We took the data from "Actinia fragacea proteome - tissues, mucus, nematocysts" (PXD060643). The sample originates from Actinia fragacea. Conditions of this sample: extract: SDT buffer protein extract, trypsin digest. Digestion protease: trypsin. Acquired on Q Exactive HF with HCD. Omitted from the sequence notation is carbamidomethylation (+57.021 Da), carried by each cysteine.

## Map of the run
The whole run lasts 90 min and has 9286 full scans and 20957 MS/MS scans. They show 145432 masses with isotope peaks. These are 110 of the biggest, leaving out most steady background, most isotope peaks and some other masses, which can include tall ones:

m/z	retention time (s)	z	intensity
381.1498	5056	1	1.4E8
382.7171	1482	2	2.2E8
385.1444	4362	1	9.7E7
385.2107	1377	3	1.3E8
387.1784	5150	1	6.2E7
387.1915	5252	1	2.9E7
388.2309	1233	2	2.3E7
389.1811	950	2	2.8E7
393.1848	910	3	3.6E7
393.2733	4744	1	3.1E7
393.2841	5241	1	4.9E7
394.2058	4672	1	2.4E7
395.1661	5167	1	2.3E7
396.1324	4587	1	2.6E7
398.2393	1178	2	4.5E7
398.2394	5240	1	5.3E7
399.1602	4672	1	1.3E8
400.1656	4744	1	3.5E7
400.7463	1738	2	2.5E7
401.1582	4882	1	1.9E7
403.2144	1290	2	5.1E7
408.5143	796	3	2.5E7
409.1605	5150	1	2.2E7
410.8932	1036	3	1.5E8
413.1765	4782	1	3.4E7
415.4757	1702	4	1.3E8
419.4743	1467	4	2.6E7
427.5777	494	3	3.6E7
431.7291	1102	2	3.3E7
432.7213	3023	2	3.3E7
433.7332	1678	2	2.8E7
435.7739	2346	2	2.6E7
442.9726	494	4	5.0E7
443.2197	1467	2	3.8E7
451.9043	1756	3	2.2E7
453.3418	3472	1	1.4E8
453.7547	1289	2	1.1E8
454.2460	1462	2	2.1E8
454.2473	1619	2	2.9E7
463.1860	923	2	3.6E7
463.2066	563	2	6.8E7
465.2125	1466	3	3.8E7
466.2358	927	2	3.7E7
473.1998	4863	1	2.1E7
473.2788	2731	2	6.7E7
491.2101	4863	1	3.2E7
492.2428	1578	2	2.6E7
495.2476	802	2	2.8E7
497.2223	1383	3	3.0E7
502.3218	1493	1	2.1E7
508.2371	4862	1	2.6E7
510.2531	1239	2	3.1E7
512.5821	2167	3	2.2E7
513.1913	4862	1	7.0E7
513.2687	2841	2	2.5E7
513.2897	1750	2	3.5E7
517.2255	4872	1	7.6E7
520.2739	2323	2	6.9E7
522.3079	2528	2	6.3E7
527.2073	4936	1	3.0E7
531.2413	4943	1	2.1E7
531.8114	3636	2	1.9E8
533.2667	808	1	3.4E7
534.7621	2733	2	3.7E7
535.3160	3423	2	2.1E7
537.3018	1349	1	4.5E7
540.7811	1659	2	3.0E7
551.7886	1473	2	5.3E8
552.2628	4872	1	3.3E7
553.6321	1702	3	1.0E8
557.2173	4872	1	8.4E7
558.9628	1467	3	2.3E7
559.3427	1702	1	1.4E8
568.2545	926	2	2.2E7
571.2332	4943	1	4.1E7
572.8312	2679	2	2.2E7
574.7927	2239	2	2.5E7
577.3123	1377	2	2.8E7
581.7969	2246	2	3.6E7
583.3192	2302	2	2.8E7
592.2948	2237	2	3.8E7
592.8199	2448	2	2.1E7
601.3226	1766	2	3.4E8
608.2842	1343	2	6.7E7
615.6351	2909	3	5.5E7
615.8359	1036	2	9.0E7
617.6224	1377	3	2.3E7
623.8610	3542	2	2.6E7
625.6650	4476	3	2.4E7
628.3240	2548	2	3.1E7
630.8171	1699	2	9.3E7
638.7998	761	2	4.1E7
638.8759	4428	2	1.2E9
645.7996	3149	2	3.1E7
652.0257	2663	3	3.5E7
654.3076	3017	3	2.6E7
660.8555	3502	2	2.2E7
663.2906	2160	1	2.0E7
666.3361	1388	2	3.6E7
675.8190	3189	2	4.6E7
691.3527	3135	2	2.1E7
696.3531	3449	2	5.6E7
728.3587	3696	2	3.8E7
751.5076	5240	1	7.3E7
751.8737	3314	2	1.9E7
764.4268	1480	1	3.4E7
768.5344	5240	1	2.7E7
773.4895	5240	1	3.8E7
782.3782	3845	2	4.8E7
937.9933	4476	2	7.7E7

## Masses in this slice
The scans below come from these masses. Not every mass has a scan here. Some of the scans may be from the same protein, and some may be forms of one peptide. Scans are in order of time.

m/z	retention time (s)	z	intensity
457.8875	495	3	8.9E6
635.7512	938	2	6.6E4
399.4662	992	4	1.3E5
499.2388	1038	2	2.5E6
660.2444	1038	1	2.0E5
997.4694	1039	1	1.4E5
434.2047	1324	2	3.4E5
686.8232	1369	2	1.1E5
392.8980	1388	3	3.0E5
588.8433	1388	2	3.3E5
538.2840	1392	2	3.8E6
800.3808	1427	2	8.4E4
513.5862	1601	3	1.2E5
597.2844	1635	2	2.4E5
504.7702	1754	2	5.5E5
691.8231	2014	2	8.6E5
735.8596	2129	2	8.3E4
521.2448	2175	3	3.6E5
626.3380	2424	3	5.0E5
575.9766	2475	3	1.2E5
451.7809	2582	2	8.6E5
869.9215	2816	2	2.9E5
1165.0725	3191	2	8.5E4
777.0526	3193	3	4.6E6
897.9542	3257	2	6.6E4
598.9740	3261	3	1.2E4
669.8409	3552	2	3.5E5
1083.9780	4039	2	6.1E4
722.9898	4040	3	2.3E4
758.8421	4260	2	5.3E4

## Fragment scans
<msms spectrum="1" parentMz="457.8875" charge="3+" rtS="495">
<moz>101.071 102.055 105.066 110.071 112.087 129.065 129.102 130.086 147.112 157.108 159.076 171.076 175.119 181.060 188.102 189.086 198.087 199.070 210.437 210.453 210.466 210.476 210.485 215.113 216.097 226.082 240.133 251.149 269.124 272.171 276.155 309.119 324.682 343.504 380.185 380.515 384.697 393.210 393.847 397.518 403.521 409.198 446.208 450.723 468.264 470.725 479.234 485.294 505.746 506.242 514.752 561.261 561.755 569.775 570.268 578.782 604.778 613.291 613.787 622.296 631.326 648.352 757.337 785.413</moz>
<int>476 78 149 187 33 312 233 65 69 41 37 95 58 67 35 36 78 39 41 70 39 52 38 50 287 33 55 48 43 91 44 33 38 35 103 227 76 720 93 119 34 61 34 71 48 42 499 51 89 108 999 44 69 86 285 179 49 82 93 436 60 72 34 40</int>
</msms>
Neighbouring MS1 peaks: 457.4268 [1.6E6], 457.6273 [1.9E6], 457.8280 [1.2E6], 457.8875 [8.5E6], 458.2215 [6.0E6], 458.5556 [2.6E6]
Marked peaks: no ion series assigned
Candidates: unassigned

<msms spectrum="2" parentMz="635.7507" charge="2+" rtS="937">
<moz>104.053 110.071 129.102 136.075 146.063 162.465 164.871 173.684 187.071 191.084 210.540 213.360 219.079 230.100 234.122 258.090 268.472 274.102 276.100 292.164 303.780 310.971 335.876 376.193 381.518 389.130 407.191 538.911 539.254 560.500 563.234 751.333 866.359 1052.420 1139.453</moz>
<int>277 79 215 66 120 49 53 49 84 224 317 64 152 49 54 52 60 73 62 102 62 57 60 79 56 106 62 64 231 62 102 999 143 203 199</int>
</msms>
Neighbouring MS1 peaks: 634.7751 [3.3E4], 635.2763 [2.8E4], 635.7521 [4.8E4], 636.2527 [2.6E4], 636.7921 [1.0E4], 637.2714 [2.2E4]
Marked peaks: y3 376.193 | y4 539.254 | y6 751.333 | y7 866.359 | y9 1052.420 | y10 1139.453 | b2 219.079 | b3 276.100 | b3-H2O 258.090 | a2 191.084 | internal GE 187.071 | internal SGE 274.102 | internal SGED 389.130 | immonium M 104.053 | immonium Y 136.075
Candidates:
- MSGEDPDYSNR	very high

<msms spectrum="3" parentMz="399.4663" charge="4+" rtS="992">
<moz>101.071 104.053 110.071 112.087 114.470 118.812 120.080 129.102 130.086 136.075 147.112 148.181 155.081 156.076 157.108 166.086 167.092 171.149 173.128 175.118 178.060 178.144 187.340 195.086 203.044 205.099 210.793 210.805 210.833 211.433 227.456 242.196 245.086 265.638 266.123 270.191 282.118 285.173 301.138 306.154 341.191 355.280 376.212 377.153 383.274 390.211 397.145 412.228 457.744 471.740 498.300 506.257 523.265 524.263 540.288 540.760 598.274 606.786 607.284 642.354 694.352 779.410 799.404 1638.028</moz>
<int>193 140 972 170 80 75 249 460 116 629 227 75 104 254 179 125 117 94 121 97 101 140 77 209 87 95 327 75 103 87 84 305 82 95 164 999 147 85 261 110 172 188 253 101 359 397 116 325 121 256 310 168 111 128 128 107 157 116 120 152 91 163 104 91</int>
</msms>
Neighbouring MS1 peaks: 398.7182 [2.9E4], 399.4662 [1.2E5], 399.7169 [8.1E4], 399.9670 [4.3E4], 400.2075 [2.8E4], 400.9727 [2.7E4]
Marked peaks: y1 147.112 | y3 341.191 | y4 412.228 | y5 540.288 | y11(2+) 606.786 | b2 270.191 | b3 383.274 | b4 498.300 | b6 642.354 | b7 779.410 | b7(2+) 390.211 | b8(2+) 471.740 | y1-H2O 129.102 | y1-NH3 130.086 | y5-NH3 523.265 | y7-NH3 799.404 | y10-NH3(2+) 540.760 | y11-NH3(2+) 598.274 | a2 242.196 | a3 355.280 | internal GH-CO 167.092 | internal GH 195.086 | internal AGH 266.123 | internal SGH 282.118 | internal DSGH 397.145 | immonium Q 101.071 | immonium H 110.071 | immonium R-NH3 112.087 | immonium Y 136.075 | y11(2+)+i 607.284
Candidates:
- RLIDSGHYIQAGHK	very high

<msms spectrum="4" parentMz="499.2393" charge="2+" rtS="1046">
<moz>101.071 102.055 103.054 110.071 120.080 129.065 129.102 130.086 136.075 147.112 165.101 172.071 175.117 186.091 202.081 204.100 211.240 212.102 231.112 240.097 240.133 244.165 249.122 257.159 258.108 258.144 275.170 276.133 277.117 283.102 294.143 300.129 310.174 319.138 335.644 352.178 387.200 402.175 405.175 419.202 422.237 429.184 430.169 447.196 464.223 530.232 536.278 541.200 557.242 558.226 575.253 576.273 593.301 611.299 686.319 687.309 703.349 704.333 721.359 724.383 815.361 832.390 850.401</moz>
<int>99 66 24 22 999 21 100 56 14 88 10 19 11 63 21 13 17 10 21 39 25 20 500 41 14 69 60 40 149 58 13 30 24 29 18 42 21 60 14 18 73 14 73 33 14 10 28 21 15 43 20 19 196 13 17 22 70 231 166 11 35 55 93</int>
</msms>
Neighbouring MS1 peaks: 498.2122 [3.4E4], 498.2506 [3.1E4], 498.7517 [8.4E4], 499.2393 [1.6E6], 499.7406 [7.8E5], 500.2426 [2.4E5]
Marked peaks: y1 147.112 | y2 275.170 | y3 422.237 | y4 536.278 | y5 593.301 | y6 721.359 | y7 850.401 | b2 277.117 | b3 405.175 | y1-H2O 129.102 | y1-NH3 130.086 | y2-H2O 257.159 | y2-NH3 258.144 | y5-NH3 576.273 | y6-NH3 704.333 | y7-H2O 832.390 | b5-H2O 558.226 | a2 249.122 | internal GN 172.071 | internal EQ-H2O 240.097 | internal EQ 258.108 | internal FQ 276.133 | internal QGN 300.129 | internal GNF 319.138 | internal QGNF 447.196 | immonium Q 101.071 | immonium E 102.055 | immonium F 120.080
Candidates:
- FEQGNFQK	very high

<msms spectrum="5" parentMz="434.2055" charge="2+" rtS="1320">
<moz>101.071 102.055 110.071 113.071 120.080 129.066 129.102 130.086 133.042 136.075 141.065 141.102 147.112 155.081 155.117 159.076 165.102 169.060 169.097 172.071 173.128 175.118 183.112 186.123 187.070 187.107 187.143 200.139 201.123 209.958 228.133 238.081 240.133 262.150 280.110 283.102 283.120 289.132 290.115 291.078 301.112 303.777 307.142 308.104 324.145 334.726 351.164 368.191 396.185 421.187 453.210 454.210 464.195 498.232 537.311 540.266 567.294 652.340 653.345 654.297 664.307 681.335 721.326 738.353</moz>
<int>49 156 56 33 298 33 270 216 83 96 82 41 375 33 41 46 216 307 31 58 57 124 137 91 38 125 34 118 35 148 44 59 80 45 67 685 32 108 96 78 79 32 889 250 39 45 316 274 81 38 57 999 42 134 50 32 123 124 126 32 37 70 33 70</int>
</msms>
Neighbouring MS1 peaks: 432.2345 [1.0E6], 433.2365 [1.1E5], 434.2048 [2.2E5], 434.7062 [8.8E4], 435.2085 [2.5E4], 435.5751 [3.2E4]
Marked peaks: y1 147.112 | y2 307.142 | y3 454.210 | y4 567.294 | y5 681.335 | y6 738.353 | b2 187.070 | b3 301.112 | y1-H2O 129.102 | y1-NH3 130.086 | y2-H2O 289.132 | y2-NH3 290.115 | y5-NH3 664.307 | y6-NH3 721.326 | b2-H2O 169.060 | b3-H2O 283.102 | b4-H2O 396.185 | a1 102.055 | a2 159.076 | internal GN 172.071 | internal NI-CO 200.139 | internal NI 228.133 | internal FC-CO 280.110 | internal FC 308.104 | internal IFC 421.187 | immonium F 120.080 | immonium C(cam) 133.042
Candidates:
- EGNIFCK	very high

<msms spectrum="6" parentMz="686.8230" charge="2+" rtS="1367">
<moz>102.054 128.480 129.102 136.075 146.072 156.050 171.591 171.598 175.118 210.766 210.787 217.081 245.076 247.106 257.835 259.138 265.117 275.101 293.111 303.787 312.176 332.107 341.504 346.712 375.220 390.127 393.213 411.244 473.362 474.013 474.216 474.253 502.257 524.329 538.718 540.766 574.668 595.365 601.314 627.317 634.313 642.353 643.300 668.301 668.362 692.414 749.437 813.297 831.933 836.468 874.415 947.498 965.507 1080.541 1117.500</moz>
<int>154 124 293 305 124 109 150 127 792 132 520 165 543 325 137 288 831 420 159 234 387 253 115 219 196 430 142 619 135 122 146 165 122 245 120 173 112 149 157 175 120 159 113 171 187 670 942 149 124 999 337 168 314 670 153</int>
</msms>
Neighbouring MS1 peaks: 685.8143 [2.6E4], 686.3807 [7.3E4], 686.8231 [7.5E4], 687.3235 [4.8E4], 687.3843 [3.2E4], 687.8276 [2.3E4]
Marked peaks: y1 175.118 | y2 312.176 | y3 411.244 | y4 524.329 | y5 595.365 | y6 692.414 | y6(2+) 346.712 | y7 749.437 | y7(2+) 375.220 | y8 836.468 | y9 965.507 | y10 1080.541 | y10(2+) 540.766 | b2 293.111 | y9-H2O 947.498 | y9-H2O(2+) 474.253 | b2-H2O 275.101 | b3-H2O 390.127 | a1 102.054 | a2 265.117 | internal ES 217.081 | internal DE 245.076 | internal DES 332.107 | immonium Y 136.075
Candidates:
- EYDESGPAIVHR	high

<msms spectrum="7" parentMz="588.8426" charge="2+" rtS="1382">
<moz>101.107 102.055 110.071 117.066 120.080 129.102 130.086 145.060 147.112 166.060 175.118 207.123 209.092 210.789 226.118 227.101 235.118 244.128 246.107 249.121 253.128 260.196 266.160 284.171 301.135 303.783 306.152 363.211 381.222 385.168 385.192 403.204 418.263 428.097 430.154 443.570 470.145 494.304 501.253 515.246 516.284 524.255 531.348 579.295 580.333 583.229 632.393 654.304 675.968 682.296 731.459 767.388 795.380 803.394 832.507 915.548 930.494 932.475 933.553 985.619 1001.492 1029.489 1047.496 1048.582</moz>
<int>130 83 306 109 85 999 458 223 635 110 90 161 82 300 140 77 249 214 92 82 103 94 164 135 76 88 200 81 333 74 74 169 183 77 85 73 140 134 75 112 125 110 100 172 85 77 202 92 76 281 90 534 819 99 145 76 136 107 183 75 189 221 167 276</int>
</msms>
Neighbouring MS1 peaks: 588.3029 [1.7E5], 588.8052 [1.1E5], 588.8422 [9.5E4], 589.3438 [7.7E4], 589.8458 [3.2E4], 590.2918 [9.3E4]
Marked peaks: y1 147.112 | y2 260.196 | y4 418.263 | y5 531.348 | y6 632.393 | y7 731.459 | y8 832.507 | y9 933.553 | y10 1048.582 | b2 244.128 | y1-H2O 129.102 | y1-NH3 130.086 | y9-H2O 915.548 | y10-NH3(2+) 516.284 | b2-H2O 226.118 | b2-NH3 227.101 | a1 101.107 | precursor-NH3(2+) 580.333
Candidates:
- KDTTVTIGTLK	very high

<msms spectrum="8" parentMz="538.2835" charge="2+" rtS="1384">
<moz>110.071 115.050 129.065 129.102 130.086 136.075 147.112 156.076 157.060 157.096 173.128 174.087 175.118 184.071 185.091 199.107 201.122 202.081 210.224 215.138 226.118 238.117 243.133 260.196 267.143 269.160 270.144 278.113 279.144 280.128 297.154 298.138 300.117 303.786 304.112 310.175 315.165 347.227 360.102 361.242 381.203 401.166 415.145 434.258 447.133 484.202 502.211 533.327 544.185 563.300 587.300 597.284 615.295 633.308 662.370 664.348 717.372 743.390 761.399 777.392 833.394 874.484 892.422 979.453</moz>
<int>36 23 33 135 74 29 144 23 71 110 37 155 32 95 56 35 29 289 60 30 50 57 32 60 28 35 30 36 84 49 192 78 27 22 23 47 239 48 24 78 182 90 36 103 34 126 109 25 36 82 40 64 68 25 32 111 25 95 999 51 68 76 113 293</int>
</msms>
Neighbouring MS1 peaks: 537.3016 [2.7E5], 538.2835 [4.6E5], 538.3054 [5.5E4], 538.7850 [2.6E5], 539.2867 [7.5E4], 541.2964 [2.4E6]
Marked peaks: y1 147.112 | y2 260.196 | y6 761.399 | y6(2+) 381.203 | y7 874.484 | b2 202.081 | b3 315.165 | y1-H2O 129.102 | y1-NH3 130.086 | y6-H2O 743.390 | b2-H2O 184.071 | b3-H2O 297.154 | b3-NH3 298.138 | a2 174.087 | internal SI-CO 173.128 | internal SI 201.122 | internal DEEK 502.211
Candidates:
- NSIDEEKLK	low

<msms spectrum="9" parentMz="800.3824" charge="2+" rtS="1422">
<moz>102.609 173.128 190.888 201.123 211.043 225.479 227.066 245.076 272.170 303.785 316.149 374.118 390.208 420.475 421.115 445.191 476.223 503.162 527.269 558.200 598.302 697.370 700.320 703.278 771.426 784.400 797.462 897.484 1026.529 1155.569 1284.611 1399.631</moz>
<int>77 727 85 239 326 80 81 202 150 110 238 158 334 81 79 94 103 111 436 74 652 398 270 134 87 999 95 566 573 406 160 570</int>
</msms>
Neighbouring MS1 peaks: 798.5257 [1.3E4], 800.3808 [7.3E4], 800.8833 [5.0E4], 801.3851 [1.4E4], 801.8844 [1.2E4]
Marked peaks: no ion series assigned
Candidates: no peptide assigned

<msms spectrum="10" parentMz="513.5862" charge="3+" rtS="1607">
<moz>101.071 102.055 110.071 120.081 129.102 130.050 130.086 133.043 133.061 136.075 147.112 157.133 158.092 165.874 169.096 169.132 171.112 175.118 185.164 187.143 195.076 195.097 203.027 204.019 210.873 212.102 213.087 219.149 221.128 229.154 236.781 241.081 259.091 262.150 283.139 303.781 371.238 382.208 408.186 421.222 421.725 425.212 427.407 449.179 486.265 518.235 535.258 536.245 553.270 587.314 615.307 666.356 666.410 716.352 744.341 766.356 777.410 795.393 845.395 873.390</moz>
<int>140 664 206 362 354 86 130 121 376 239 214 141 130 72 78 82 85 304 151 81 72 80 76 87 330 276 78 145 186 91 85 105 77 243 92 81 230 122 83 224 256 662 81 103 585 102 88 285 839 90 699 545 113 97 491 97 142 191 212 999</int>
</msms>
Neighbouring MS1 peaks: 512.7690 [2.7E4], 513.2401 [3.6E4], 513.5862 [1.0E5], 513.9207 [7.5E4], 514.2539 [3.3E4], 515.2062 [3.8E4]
Marked peaks: y1 175.118 | y2 262.150 | y3 425.212 | y4 553.270 | y5 666.356 | y6 795.393 | b3 371.238 | b4 486.265 | b5 615.307 | b7 873.390 | y1-NH3 158.092 | y3-NH3 408.186 | y4-H2O 535.258 | y4-NH3 536.245 | y8-H2O(2+) 518.235 | a5 587.314 | a7 845.395 | internal EE-H2O 241.081 | internal EE 259.091 | immonium Q 101.071 | immonium E 102.055 | immonium Y 136.075
Candidates:
- RTIDEEELQYSR	very high

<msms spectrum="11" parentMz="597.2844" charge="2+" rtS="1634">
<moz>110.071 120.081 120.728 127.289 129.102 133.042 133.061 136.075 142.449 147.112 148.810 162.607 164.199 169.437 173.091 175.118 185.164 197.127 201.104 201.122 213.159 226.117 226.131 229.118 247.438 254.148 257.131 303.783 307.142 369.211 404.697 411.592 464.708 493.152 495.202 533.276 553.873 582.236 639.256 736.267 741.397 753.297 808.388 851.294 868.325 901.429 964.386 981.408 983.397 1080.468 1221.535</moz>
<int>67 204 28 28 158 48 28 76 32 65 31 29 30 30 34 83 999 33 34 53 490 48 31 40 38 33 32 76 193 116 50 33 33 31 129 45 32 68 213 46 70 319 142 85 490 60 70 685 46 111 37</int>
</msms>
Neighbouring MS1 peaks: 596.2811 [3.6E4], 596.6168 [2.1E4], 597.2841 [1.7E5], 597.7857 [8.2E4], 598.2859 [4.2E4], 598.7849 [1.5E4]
Marked peaks: y1 147.112 | y2 307.142 | y4 495.202 | y5 582.236 | y6 639.256 | y7 753.297 | y8 868.325 | y9 981.408 | y10 1080.468 | b2 213.159 | y1-H2O 129.102 | y7-NH3 736.267 | y8-NH3 851.294 | y9-NH3 964.386 | a2 185.164 | internal ID-CO 201.122 | internal ID 229.118 | immonium C(cam) 133.042
Candidates:
- LVIDNGSGMCK	very high

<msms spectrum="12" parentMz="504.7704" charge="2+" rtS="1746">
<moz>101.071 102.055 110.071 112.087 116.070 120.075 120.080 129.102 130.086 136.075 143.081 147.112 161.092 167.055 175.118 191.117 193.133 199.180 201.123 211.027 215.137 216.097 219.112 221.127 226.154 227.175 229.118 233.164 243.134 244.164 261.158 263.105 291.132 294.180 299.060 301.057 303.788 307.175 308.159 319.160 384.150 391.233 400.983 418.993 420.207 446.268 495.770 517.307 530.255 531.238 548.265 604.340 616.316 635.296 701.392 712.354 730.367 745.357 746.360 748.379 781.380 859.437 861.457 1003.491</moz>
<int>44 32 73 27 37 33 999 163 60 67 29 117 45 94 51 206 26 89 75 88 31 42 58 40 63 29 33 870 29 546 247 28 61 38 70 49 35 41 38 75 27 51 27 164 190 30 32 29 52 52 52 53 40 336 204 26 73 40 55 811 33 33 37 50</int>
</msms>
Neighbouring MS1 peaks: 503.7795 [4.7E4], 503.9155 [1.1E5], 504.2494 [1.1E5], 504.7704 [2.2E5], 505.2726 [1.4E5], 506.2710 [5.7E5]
Marked peaks: y1 147.112 | y3 319.160 | y4 420.207 | y5 548.265 | y6 635.296 | y7 748.379 | y8 861.457 | b2 261.158 | y1-H2O 129.102 | y1-NH3 130.086 | y5-H2O 530.255 | y5-NH3 531.238 | b7-NH3 730.367 | a2 233.164 | internal IL-CO 199.180 | internal LS 201.123 | internal SQ 216.097 | internal IL 227.175 | immonium Q 101.071 | immonium F 120.080
Candidates:
- FILSQTGDK	very high

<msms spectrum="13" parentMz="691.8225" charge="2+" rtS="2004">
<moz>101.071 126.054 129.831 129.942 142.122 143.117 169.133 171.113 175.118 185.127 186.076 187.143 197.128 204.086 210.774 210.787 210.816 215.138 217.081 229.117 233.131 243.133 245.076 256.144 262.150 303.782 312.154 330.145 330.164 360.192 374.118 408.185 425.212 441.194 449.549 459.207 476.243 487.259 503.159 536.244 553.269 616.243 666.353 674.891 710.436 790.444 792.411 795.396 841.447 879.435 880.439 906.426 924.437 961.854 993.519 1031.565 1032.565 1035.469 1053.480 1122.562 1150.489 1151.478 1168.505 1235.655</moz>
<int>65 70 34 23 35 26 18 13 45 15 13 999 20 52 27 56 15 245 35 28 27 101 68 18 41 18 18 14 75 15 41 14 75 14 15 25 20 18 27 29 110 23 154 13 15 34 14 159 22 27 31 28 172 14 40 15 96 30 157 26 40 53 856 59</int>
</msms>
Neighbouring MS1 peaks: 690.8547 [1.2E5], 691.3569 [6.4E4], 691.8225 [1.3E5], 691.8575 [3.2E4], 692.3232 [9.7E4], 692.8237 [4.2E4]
Relative to scan 10, the neutral mass is about 156.11 Da lighter. The peaks in common include scan 10's y1, y2, y3, y4, y5 and y6. Shifted by that mass: scan 10's b3 to 215.138 (b2 here), b4 to 330.164 (b3 here), b5 to 459.207 (b4 here).
Marked peaks: y1 175.118 | y2 262.150 | y3 425.212 | y4 553.269 | y5 666.353 | y6 795.396 | y7 924.437 | y8 1053.480 | y9 1168.505 | b2 215.138 | b3 330.164 | b4 459.207 | y3-NH3 408.185 | y4-NH3 536.244 | y7-H2O 906.426 | y8-H2O 1035.469 | y9-H2O 1150.489 | y9-NH3 1151.478 | b2-H2O 197.128 | b3-H2O 312.154 | b4-H2O 441.194 | a2 187.143 | internal DE-CO 217.081 | internal ID 229.117 | internal EL 243.133 | internal DE 245.076 | internal DEE 374.118 | internal DEEE 503.159 | immonium Q 101.071
Candidates:
- TIDEEELQYSR	very high

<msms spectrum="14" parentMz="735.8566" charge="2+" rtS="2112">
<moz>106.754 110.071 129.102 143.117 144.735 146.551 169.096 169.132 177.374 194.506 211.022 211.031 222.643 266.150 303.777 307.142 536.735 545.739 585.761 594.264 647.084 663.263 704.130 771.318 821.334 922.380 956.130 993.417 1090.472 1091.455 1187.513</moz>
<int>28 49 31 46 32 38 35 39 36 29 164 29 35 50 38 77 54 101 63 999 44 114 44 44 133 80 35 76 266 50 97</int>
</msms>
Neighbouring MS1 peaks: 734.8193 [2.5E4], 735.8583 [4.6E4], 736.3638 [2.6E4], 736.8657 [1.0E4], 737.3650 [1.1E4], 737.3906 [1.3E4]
Marked peaks: y5 663.263 | y7 821.334 | y8 922.380 | y9 993.417 | y10 1090.472 | y10(2+) 545.739 | y11 1187.513 | y11(2+) 594.264 | y10-H2O(2+) 536.735 | a2 143.117 | internal PA 169.096 | internal PPA 266.150
Candidates:
- LGLPPATSAPCCAR	high

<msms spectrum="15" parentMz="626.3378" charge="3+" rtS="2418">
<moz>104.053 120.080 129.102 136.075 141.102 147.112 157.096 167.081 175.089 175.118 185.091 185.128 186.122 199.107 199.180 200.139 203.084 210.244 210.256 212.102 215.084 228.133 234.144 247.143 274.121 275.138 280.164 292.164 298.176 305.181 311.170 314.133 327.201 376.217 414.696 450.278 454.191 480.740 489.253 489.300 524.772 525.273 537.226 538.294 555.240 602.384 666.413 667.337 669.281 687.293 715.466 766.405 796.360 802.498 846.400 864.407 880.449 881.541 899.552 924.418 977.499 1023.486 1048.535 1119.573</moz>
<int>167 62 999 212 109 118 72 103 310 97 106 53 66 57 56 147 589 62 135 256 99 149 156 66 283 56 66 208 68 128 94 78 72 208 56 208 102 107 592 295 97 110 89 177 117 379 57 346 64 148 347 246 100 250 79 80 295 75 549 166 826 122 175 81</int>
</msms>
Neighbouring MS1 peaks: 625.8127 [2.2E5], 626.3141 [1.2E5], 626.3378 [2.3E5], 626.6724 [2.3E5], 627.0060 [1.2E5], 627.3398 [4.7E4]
Marked peaks: y1 147.112 | y2 234.144 | y3 305.181 | y4 376.217 | y5 489.300 | y6 602.384 | y7 715.466 | y8 802.498 | y9 899.552 | y9(2+) 450.278 | b2 292.164 | b8 864.407 | y1-H2O 129.102 | y9-H2O 881.541 | b2-NH3 275.138 | b8-H2O 846.400 | internal PSL-H2O 280.164 | internal PSL 298.176 | internal PTD 314.133 | internal KPT 327.201 | immonium Y 136.075
Candidates:
- YKPTDGTTNPSLILAASK	very high
Probably mixed in: MAAPNVETYVR/2 at m/z 625.81, with y1 175.118 | b2 203.084 | b3 274.121 | y4 538.294 | y5 667.337 | y6 766.405 | y7 880.449 | y8 977.499 | y9 1048.535 | y10 1119.573

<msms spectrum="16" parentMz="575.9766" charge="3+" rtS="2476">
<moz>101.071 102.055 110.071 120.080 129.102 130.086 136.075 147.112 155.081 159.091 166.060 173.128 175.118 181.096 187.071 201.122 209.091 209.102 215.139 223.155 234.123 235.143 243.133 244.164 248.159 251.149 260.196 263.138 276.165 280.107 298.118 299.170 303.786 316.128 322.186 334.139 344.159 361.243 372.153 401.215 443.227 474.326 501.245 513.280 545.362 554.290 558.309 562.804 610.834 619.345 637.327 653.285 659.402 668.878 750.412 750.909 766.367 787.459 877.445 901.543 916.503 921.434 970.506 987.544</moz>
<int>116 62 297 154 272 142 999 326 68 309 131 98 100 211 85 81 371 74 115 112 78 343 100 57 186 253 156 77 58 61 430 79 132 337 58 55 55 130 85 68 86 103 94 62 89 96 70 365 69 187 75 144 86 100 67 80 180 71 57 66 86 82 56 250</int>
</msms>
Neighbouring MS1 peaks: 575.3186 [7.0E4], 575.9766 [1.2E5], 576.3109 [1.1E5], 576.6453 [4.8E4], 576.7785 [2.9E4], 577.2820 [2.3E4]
Marked peaks: y1 147.112 | y2 248.159 | y3 361.243 | y4 474.326 | y5 545.362 | y6 659.402 | y7 787.459 | y8 916.503 | y9 987.544 | y10(2+) 562.804 | y11(2+) 619.345 | y12(2+) 668.878 | y13(2+) 750.412 | y1-H2O 129.102 | y1-NH3 130.086 | y10-NH3(2+) 554.290 | y11-NH3(2+) 610.834 | b2-H2O 209.091 | b3-H2O 372.153 | b8-H2O 921.434 | a1 102.055 | internal HA 209.102 | internal LT 215.139 | internal IH-CO 223.155 | internal YV-CO 235.143 | internal IH 251.149 | internal YV 263.138 | internal NAL 299.170 | internal IHA 322.186 | internal YVIH 513.280 | immonium Q 101.071 | immonium H 110.071 | immonium Y 136.075 | y13(2+)+i 750.909
Candidates:
- EPYVIHAEQNALLTK	very high

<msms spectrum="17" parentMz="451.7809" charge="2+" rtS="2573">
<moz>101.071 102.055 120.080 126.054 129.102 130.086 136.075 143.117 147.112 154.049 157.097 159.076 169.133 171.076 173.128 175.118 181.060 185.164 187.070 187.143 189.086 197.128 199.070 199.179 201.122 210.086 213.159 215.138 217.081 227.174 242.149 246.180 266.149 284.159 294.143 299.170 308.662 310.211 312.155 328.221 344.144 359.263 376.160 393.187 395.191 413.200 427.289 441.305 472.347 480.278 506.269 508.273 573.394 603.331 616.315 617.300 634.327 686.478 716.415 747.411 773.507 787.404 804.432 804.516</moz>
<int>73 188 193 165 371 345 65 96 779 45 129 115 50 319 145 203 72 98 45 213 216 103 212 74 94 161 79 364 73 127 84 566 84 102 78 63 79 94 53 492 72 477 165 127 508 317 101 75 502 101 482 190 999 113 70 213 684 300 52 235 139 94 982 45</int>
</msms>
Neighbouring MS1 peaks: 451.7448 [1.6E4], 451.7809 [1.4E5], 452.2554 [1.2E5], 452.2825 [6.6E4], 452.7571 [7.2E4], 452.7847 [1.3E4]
Marked peaks: y1 147.112 | y2 246.180 | y3 359.263 | y4 472.347 | y5 573.394 | y6 686.478 | y7 773.507 | b2 217.081 | y1-H2O 129.102 | y1-NH3 130.086 | b2-H2O 199.070 | b3-H2O 312.155 | b4-H2O 413.200 | a1 102.055 | a2 189.086 | internal LTL-H2O 310.211 | internal LTL 328.221 | internal TLLV 427.289 | internal LTLL 441.305
Candidates:
- ESLTLLVK	very high

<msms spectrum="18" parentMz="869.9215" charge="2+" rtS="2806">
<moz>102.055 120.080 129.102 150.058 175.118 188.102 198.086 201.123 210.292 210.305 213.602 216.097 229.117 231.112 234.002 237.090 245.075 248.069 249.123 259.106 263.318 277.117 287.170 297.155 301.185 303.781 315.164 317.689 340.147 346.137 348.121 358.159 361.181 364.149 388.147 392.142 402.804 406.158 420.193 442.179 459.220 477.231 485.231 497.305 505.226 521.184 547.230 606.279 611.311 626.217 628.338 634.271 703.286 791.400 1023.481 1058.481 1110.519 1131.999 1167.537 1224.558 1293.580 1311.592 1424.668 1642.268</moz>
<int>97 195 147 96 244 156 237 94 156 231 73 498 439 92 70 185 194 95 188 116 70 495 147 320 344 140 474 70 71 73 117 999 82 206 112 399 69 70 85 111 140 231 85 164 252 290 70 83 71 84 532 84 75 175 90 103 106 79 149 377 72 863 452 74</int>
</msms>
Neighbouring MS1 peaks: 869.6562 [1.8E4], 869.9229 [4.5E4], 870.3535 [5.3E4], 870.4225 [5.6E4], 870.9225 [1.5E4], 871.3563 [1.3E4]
Marked peaks: y1 175.118 | y3 361.181 | y6 628.338 | y7 791.400 | y9 1023.481 | y10 1110.519 | y11 1167.537 | y12 1224.558 | y13 1311.592 | y14 1424.668 | b2 216.097 | b3 315.164 | y13-H2O 1293.580 | b2-H2O 198.086 | b3-H2O 297.155 | b7-H2O 611.311 | a2 188.102 | a3 287.170
Candidates:
- NTVLSGGSTMYPGIADR	very high

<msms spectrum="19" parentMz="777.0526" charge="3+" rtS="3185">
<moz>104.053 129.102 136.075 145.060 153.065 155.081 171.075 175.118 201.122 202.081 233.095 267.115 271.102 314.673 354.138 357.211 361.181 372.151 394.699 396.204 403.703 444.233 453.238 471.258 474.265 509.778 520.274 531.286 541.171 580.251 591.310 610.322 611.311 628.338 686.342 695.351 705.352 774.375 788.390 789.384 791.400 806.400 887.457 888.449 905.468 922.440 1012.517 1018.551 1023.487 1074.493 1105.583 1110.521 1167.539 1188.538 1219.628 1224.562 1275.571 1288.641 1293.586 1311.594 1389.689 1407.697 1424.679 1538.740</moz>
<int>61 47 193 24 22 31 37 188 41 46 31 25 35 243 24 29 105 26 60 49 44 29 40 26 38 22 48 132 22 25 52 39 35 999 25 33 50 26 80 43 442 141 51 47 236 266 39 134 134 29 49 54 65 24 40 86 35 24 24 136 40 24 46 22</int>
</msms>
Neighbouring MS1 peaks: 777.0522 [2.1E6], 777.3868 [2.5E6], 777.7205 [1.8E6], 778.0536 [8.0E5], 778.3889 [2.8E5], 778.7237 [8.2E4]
Compared with scan 18, this peptide measures about 590.31 Da heavier. Recurring here: that scan's y6, y7, y9, y10, y11, y12, y13 and y14. Shifted by that mass: scan 18's b2 to 806.400 (b7 here), b3 to 905.468 (b8 here).
Marked peaks: y1 175.118 | y3 361.181 | y4 474.265 | y5 531.286 | y6 628.338 | y6(2+) 314.673 | y7 791.400 | y7(2+) 396.204 | y8 922.440 | y9 1023.487 | y10 1110.521 | y11 1167.539 | y12 1224.562 | y13 1311.594 | y14 1424.679 | b3 357.211 | b4 520.274 | b5 591.310 | b6 705.352 | b7 806.400 | b7(2+) 403.703 | b8 905.468 | b8(2+) 453.238 | b9 1018.551 | b9(2+) 509.778 | b10 1105.583 | b12 1219.628 | b12(2+) 610.322 | b14 1407.697 | b15 1538.740 | y6-NH3 611.311 | y7-NH3 774.375 | y13-H2O 1293.586 | b7-H2O 788.390 | b7-H2O(2+) 394.699 | b8-H2O 887.457 | b8-NH3 888.449 | b8-H2O(2+) 444.233 | b13-H2O 1288.641 | b14-H2O 1389.689 | b14-H2O(2+) 695.351 | internal SG 145.060 | internal PG 155.081 | internal TV 201.122 | internal SGG 202.081 | internal TM 233.095 | immonium M 104.053 | immonium Y 136.075
Candidates:
- KDLYANTVLSGGSTMYPGIADR	very high

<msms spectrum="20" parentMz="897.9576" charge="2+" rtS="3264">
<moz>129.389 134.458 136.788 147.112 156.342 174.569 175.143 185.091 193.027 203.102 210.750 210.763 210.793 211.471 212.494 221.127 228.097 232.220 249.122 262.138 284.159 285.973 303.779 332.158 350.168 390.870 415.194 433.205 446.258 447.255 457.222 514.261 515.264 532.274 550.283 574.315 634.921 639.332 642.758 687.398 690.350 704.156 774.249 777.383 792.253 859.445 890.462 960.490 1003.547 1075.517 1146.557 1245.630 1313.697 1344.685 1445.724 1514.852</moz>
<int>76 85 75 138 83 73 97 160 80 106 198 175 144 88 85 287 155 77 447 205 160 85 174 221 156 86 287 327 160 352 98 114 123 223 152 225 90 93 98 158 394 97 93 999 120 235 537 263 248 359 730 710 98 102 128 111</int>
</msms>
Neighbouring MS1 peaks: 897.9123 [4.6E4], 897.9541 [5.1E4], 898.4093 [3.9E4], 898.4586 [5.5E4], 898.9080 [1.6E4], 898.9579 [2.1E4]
Marked peaks: y1 147.112 | y2 262.138 | y4 446.258 | y5 574.315 | y6 687.398 | y8 859.445 | y9 960.490 | y10 1075.517 | y11 1146.557 | y12 1245.630 | y13 1344.685 | y14 1445.724 | b2 249.122 | b3 350.168 | b5 550.283 | b3-H2O 332.158 | b4-H2O 433.205 | b5-H2O 532.274 | a2 221.127 | internal TT-H2O 185.091 | internal TT 203.102
Candidates:
- TFTTVVADTGDIQAIDK	very high

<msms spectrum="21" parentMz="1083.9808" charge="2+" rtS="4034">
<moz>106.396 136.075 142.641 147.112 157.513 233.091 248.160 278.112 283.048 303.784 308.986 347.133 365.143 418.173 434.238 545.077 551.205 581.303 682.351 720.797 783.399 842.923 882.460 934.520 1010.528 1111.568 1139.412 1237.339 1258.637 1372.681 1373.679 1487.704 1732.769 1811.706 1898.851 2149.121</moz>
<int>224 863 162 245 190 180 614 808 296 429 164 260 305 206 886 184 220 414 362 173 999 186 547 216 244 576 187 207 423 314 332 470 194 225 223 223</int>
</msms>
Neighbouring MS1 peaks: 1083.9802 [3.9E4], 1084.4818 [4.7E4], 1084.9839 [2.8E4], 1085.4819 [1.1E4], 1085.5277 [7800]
Marked peaks: y1 147.112 | y2 248.160 | y3 434.238 | y4 581.303 | y5 682.351 | y6 783.399 | y7 882.460 | y8 1010.528 | y9 1111.568 | y10 1258.637 | y11 1372.681 | y12 1487.704 | b2 278.112 | b3 365.143 | b5 551.205 | b3-H2O 347.133 | b4-H2O 418.173 | b10-H2O 1139.412 | immonium Y 136.075 | y11+i 1373.679
Candidates:
- YNSADEDNFTQVTTFWTK	very high

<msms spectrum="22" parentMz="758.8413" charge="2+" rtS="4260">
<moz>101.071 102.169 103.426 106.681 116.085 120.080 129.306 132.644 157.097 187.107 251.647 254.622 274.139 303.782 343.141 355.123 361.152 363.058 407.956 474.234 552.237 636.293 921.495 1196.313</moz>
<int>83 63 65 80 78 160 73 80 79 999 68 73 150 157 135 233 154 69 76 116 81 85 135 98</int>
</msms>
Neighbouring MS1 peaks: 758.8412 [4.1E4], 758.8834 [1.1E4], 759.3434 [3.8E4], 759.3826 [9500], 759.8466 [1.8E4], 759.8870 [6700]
Marked peaks: y2 187.107 | y3 274.139 | y6 636.293 | b3 361.152 | b4 474.234 | b3-H2O 343.141 | immonium Q 101.071 | immonium F 120.080
Candidates:
- MTQIMFETFNSPA	high

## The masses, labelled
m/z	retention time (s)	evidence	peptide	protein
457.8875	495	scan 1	not assigned	-
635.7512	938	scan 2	MSGEDPDYSNR	Catalase (A0A6P8IFP3)
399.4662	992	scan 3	RLIDSGHYIQAGHK	Uncharacterized protein LOC116287130 isoform X1 (A0A6P8HAV6)
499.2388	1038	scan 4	FEQGNFQK	Uncharacterized protein LOC116287130 isoform X1 (A0A6P8HAV6)
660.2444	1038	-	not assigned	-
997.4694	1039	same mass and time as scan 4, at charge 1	FEQGNFQK	Uncharacterized protein LOC116287130 isoform X1 (A0A6P8HAV6)
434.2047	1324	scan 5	EGNIFCK	Cysteine and glycine-rich protein 2-like (A0A6P8HDN9)
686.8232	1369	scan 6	EYDESGPAIVHR	a variant or close relative of Actin, cytoplasmic-like (A0A6P8IJM9)
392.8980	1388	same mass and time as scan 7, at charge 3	KDTTVTIGTLK	Melanotransferrin-like (A0A6P8IS45)
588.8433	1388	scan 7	KDTTVTIGTLK	Melanotransferrin-like (A0A6P8IS45)
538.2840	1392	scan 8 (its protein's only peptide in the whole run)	NSIDEEKLK (uncertain)	Collagen alpha-1(XII) chain-like isoform X3 (A0A6P8HP21), if the peptide is right (rests on one peptide)
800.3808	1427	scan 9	not assigned	-
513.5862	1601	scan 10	RTIDEEELQYSR	Uncharacterized protein LOC116287130 isoform X1 (A0A6P8HAV6)
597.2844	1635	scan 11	LVIDNGSGMCK	a variant or close relative of Actin, cytoplasmic-like (A0A6P8IJM9)
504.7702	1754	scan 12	FILSQTGDK	Uncharacterized protein LOC116306425 isoform X1 (A0A6P8IYU9)
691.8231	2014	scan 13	TIDEEELQYSR	Uncharacterized protein LOC116287130 isoform X1 (A0A6P8HAV6)
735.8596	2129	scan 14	LGLPPATSAPCCAR	Deleted in malignant brain tumors 1 protein-like (A0A6P8I4Q3)
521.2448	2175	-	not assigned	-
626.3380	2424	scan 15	YKPTDGTTNPSLILAASK	Transaldolase (A0A6P8IA19)
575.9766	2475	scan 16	EPYVIHAEQNALLTK	dCMP deaminase (A0A6P8H1R2)
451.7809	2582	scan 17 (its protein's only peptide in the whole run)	ESLTLLVK	Hemicentin-2-like (A0A6P8J0D6) (rests on one peptide)
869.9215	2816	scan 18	NTVLSGGSTMYPGIADR	Actin, cytoplasmic-like (A0A6P8IJM9)
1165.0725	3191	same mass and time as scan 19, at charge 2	KDLYANTVLSGGSTMYPGIADR	Actin, cytoplasmic-like (A0A6P8IJM9)
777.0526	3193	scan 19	KDLYANTVLSGGSTMYPGIADR	Actin, cytoplasmic-like (A0A6P8IJM9)
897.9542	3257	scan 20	TFTTVVADTGDIQAIDK	Transaldolase (A0A6P8IA19)
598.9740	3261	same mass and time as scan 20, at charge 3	TFTTVVADTGDIQAIDK	Transaldolase (A0A6P8IA19)
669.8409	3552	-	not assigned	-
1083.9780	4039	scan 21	YNSADEDNFTQVTTFWTK	Catalase (A0A6P8IFP3)
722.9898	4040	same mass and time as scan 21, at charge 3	YNSADEDNFTQVTTFWTK	Catalase (A0A6P8IFP3)
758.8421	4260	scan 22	MTQIMFETFNSPA	Actin, cytoplasmic-like (A0A6P8IJM9)

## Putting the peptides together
- Scans 2 and 21: 2 peptides of Catalase (LOC116300772, A0A6P8IFP3, Actinia tenebrosa). These scans cover residues 250-260 and 428-445 of its 509 residues.
- Scans 3, 4, 10 and 13: 4 peptides of Uncharacterized protein LOC116287130 isoform X1 (LOC116287130, A0A6P8HAV6, Actinia tenebrosa). These scans cover residues 545-558, 622-633 and 776-783 of its 892 residues.
- Scans 6, 11, 18, 19 and 22: 5 peptides of Actin, cytoplasmic-like (LOC116301916, A0A6P8IJM9, Actinia tenebrosa) or of its close relatives.
- Scans 15 and 20: 2 peptides of Transaldolase (LOC116300238, A0A6P8IA19, Actinia tenebrosa). These scans cover residues 10-44 of its 322 residues.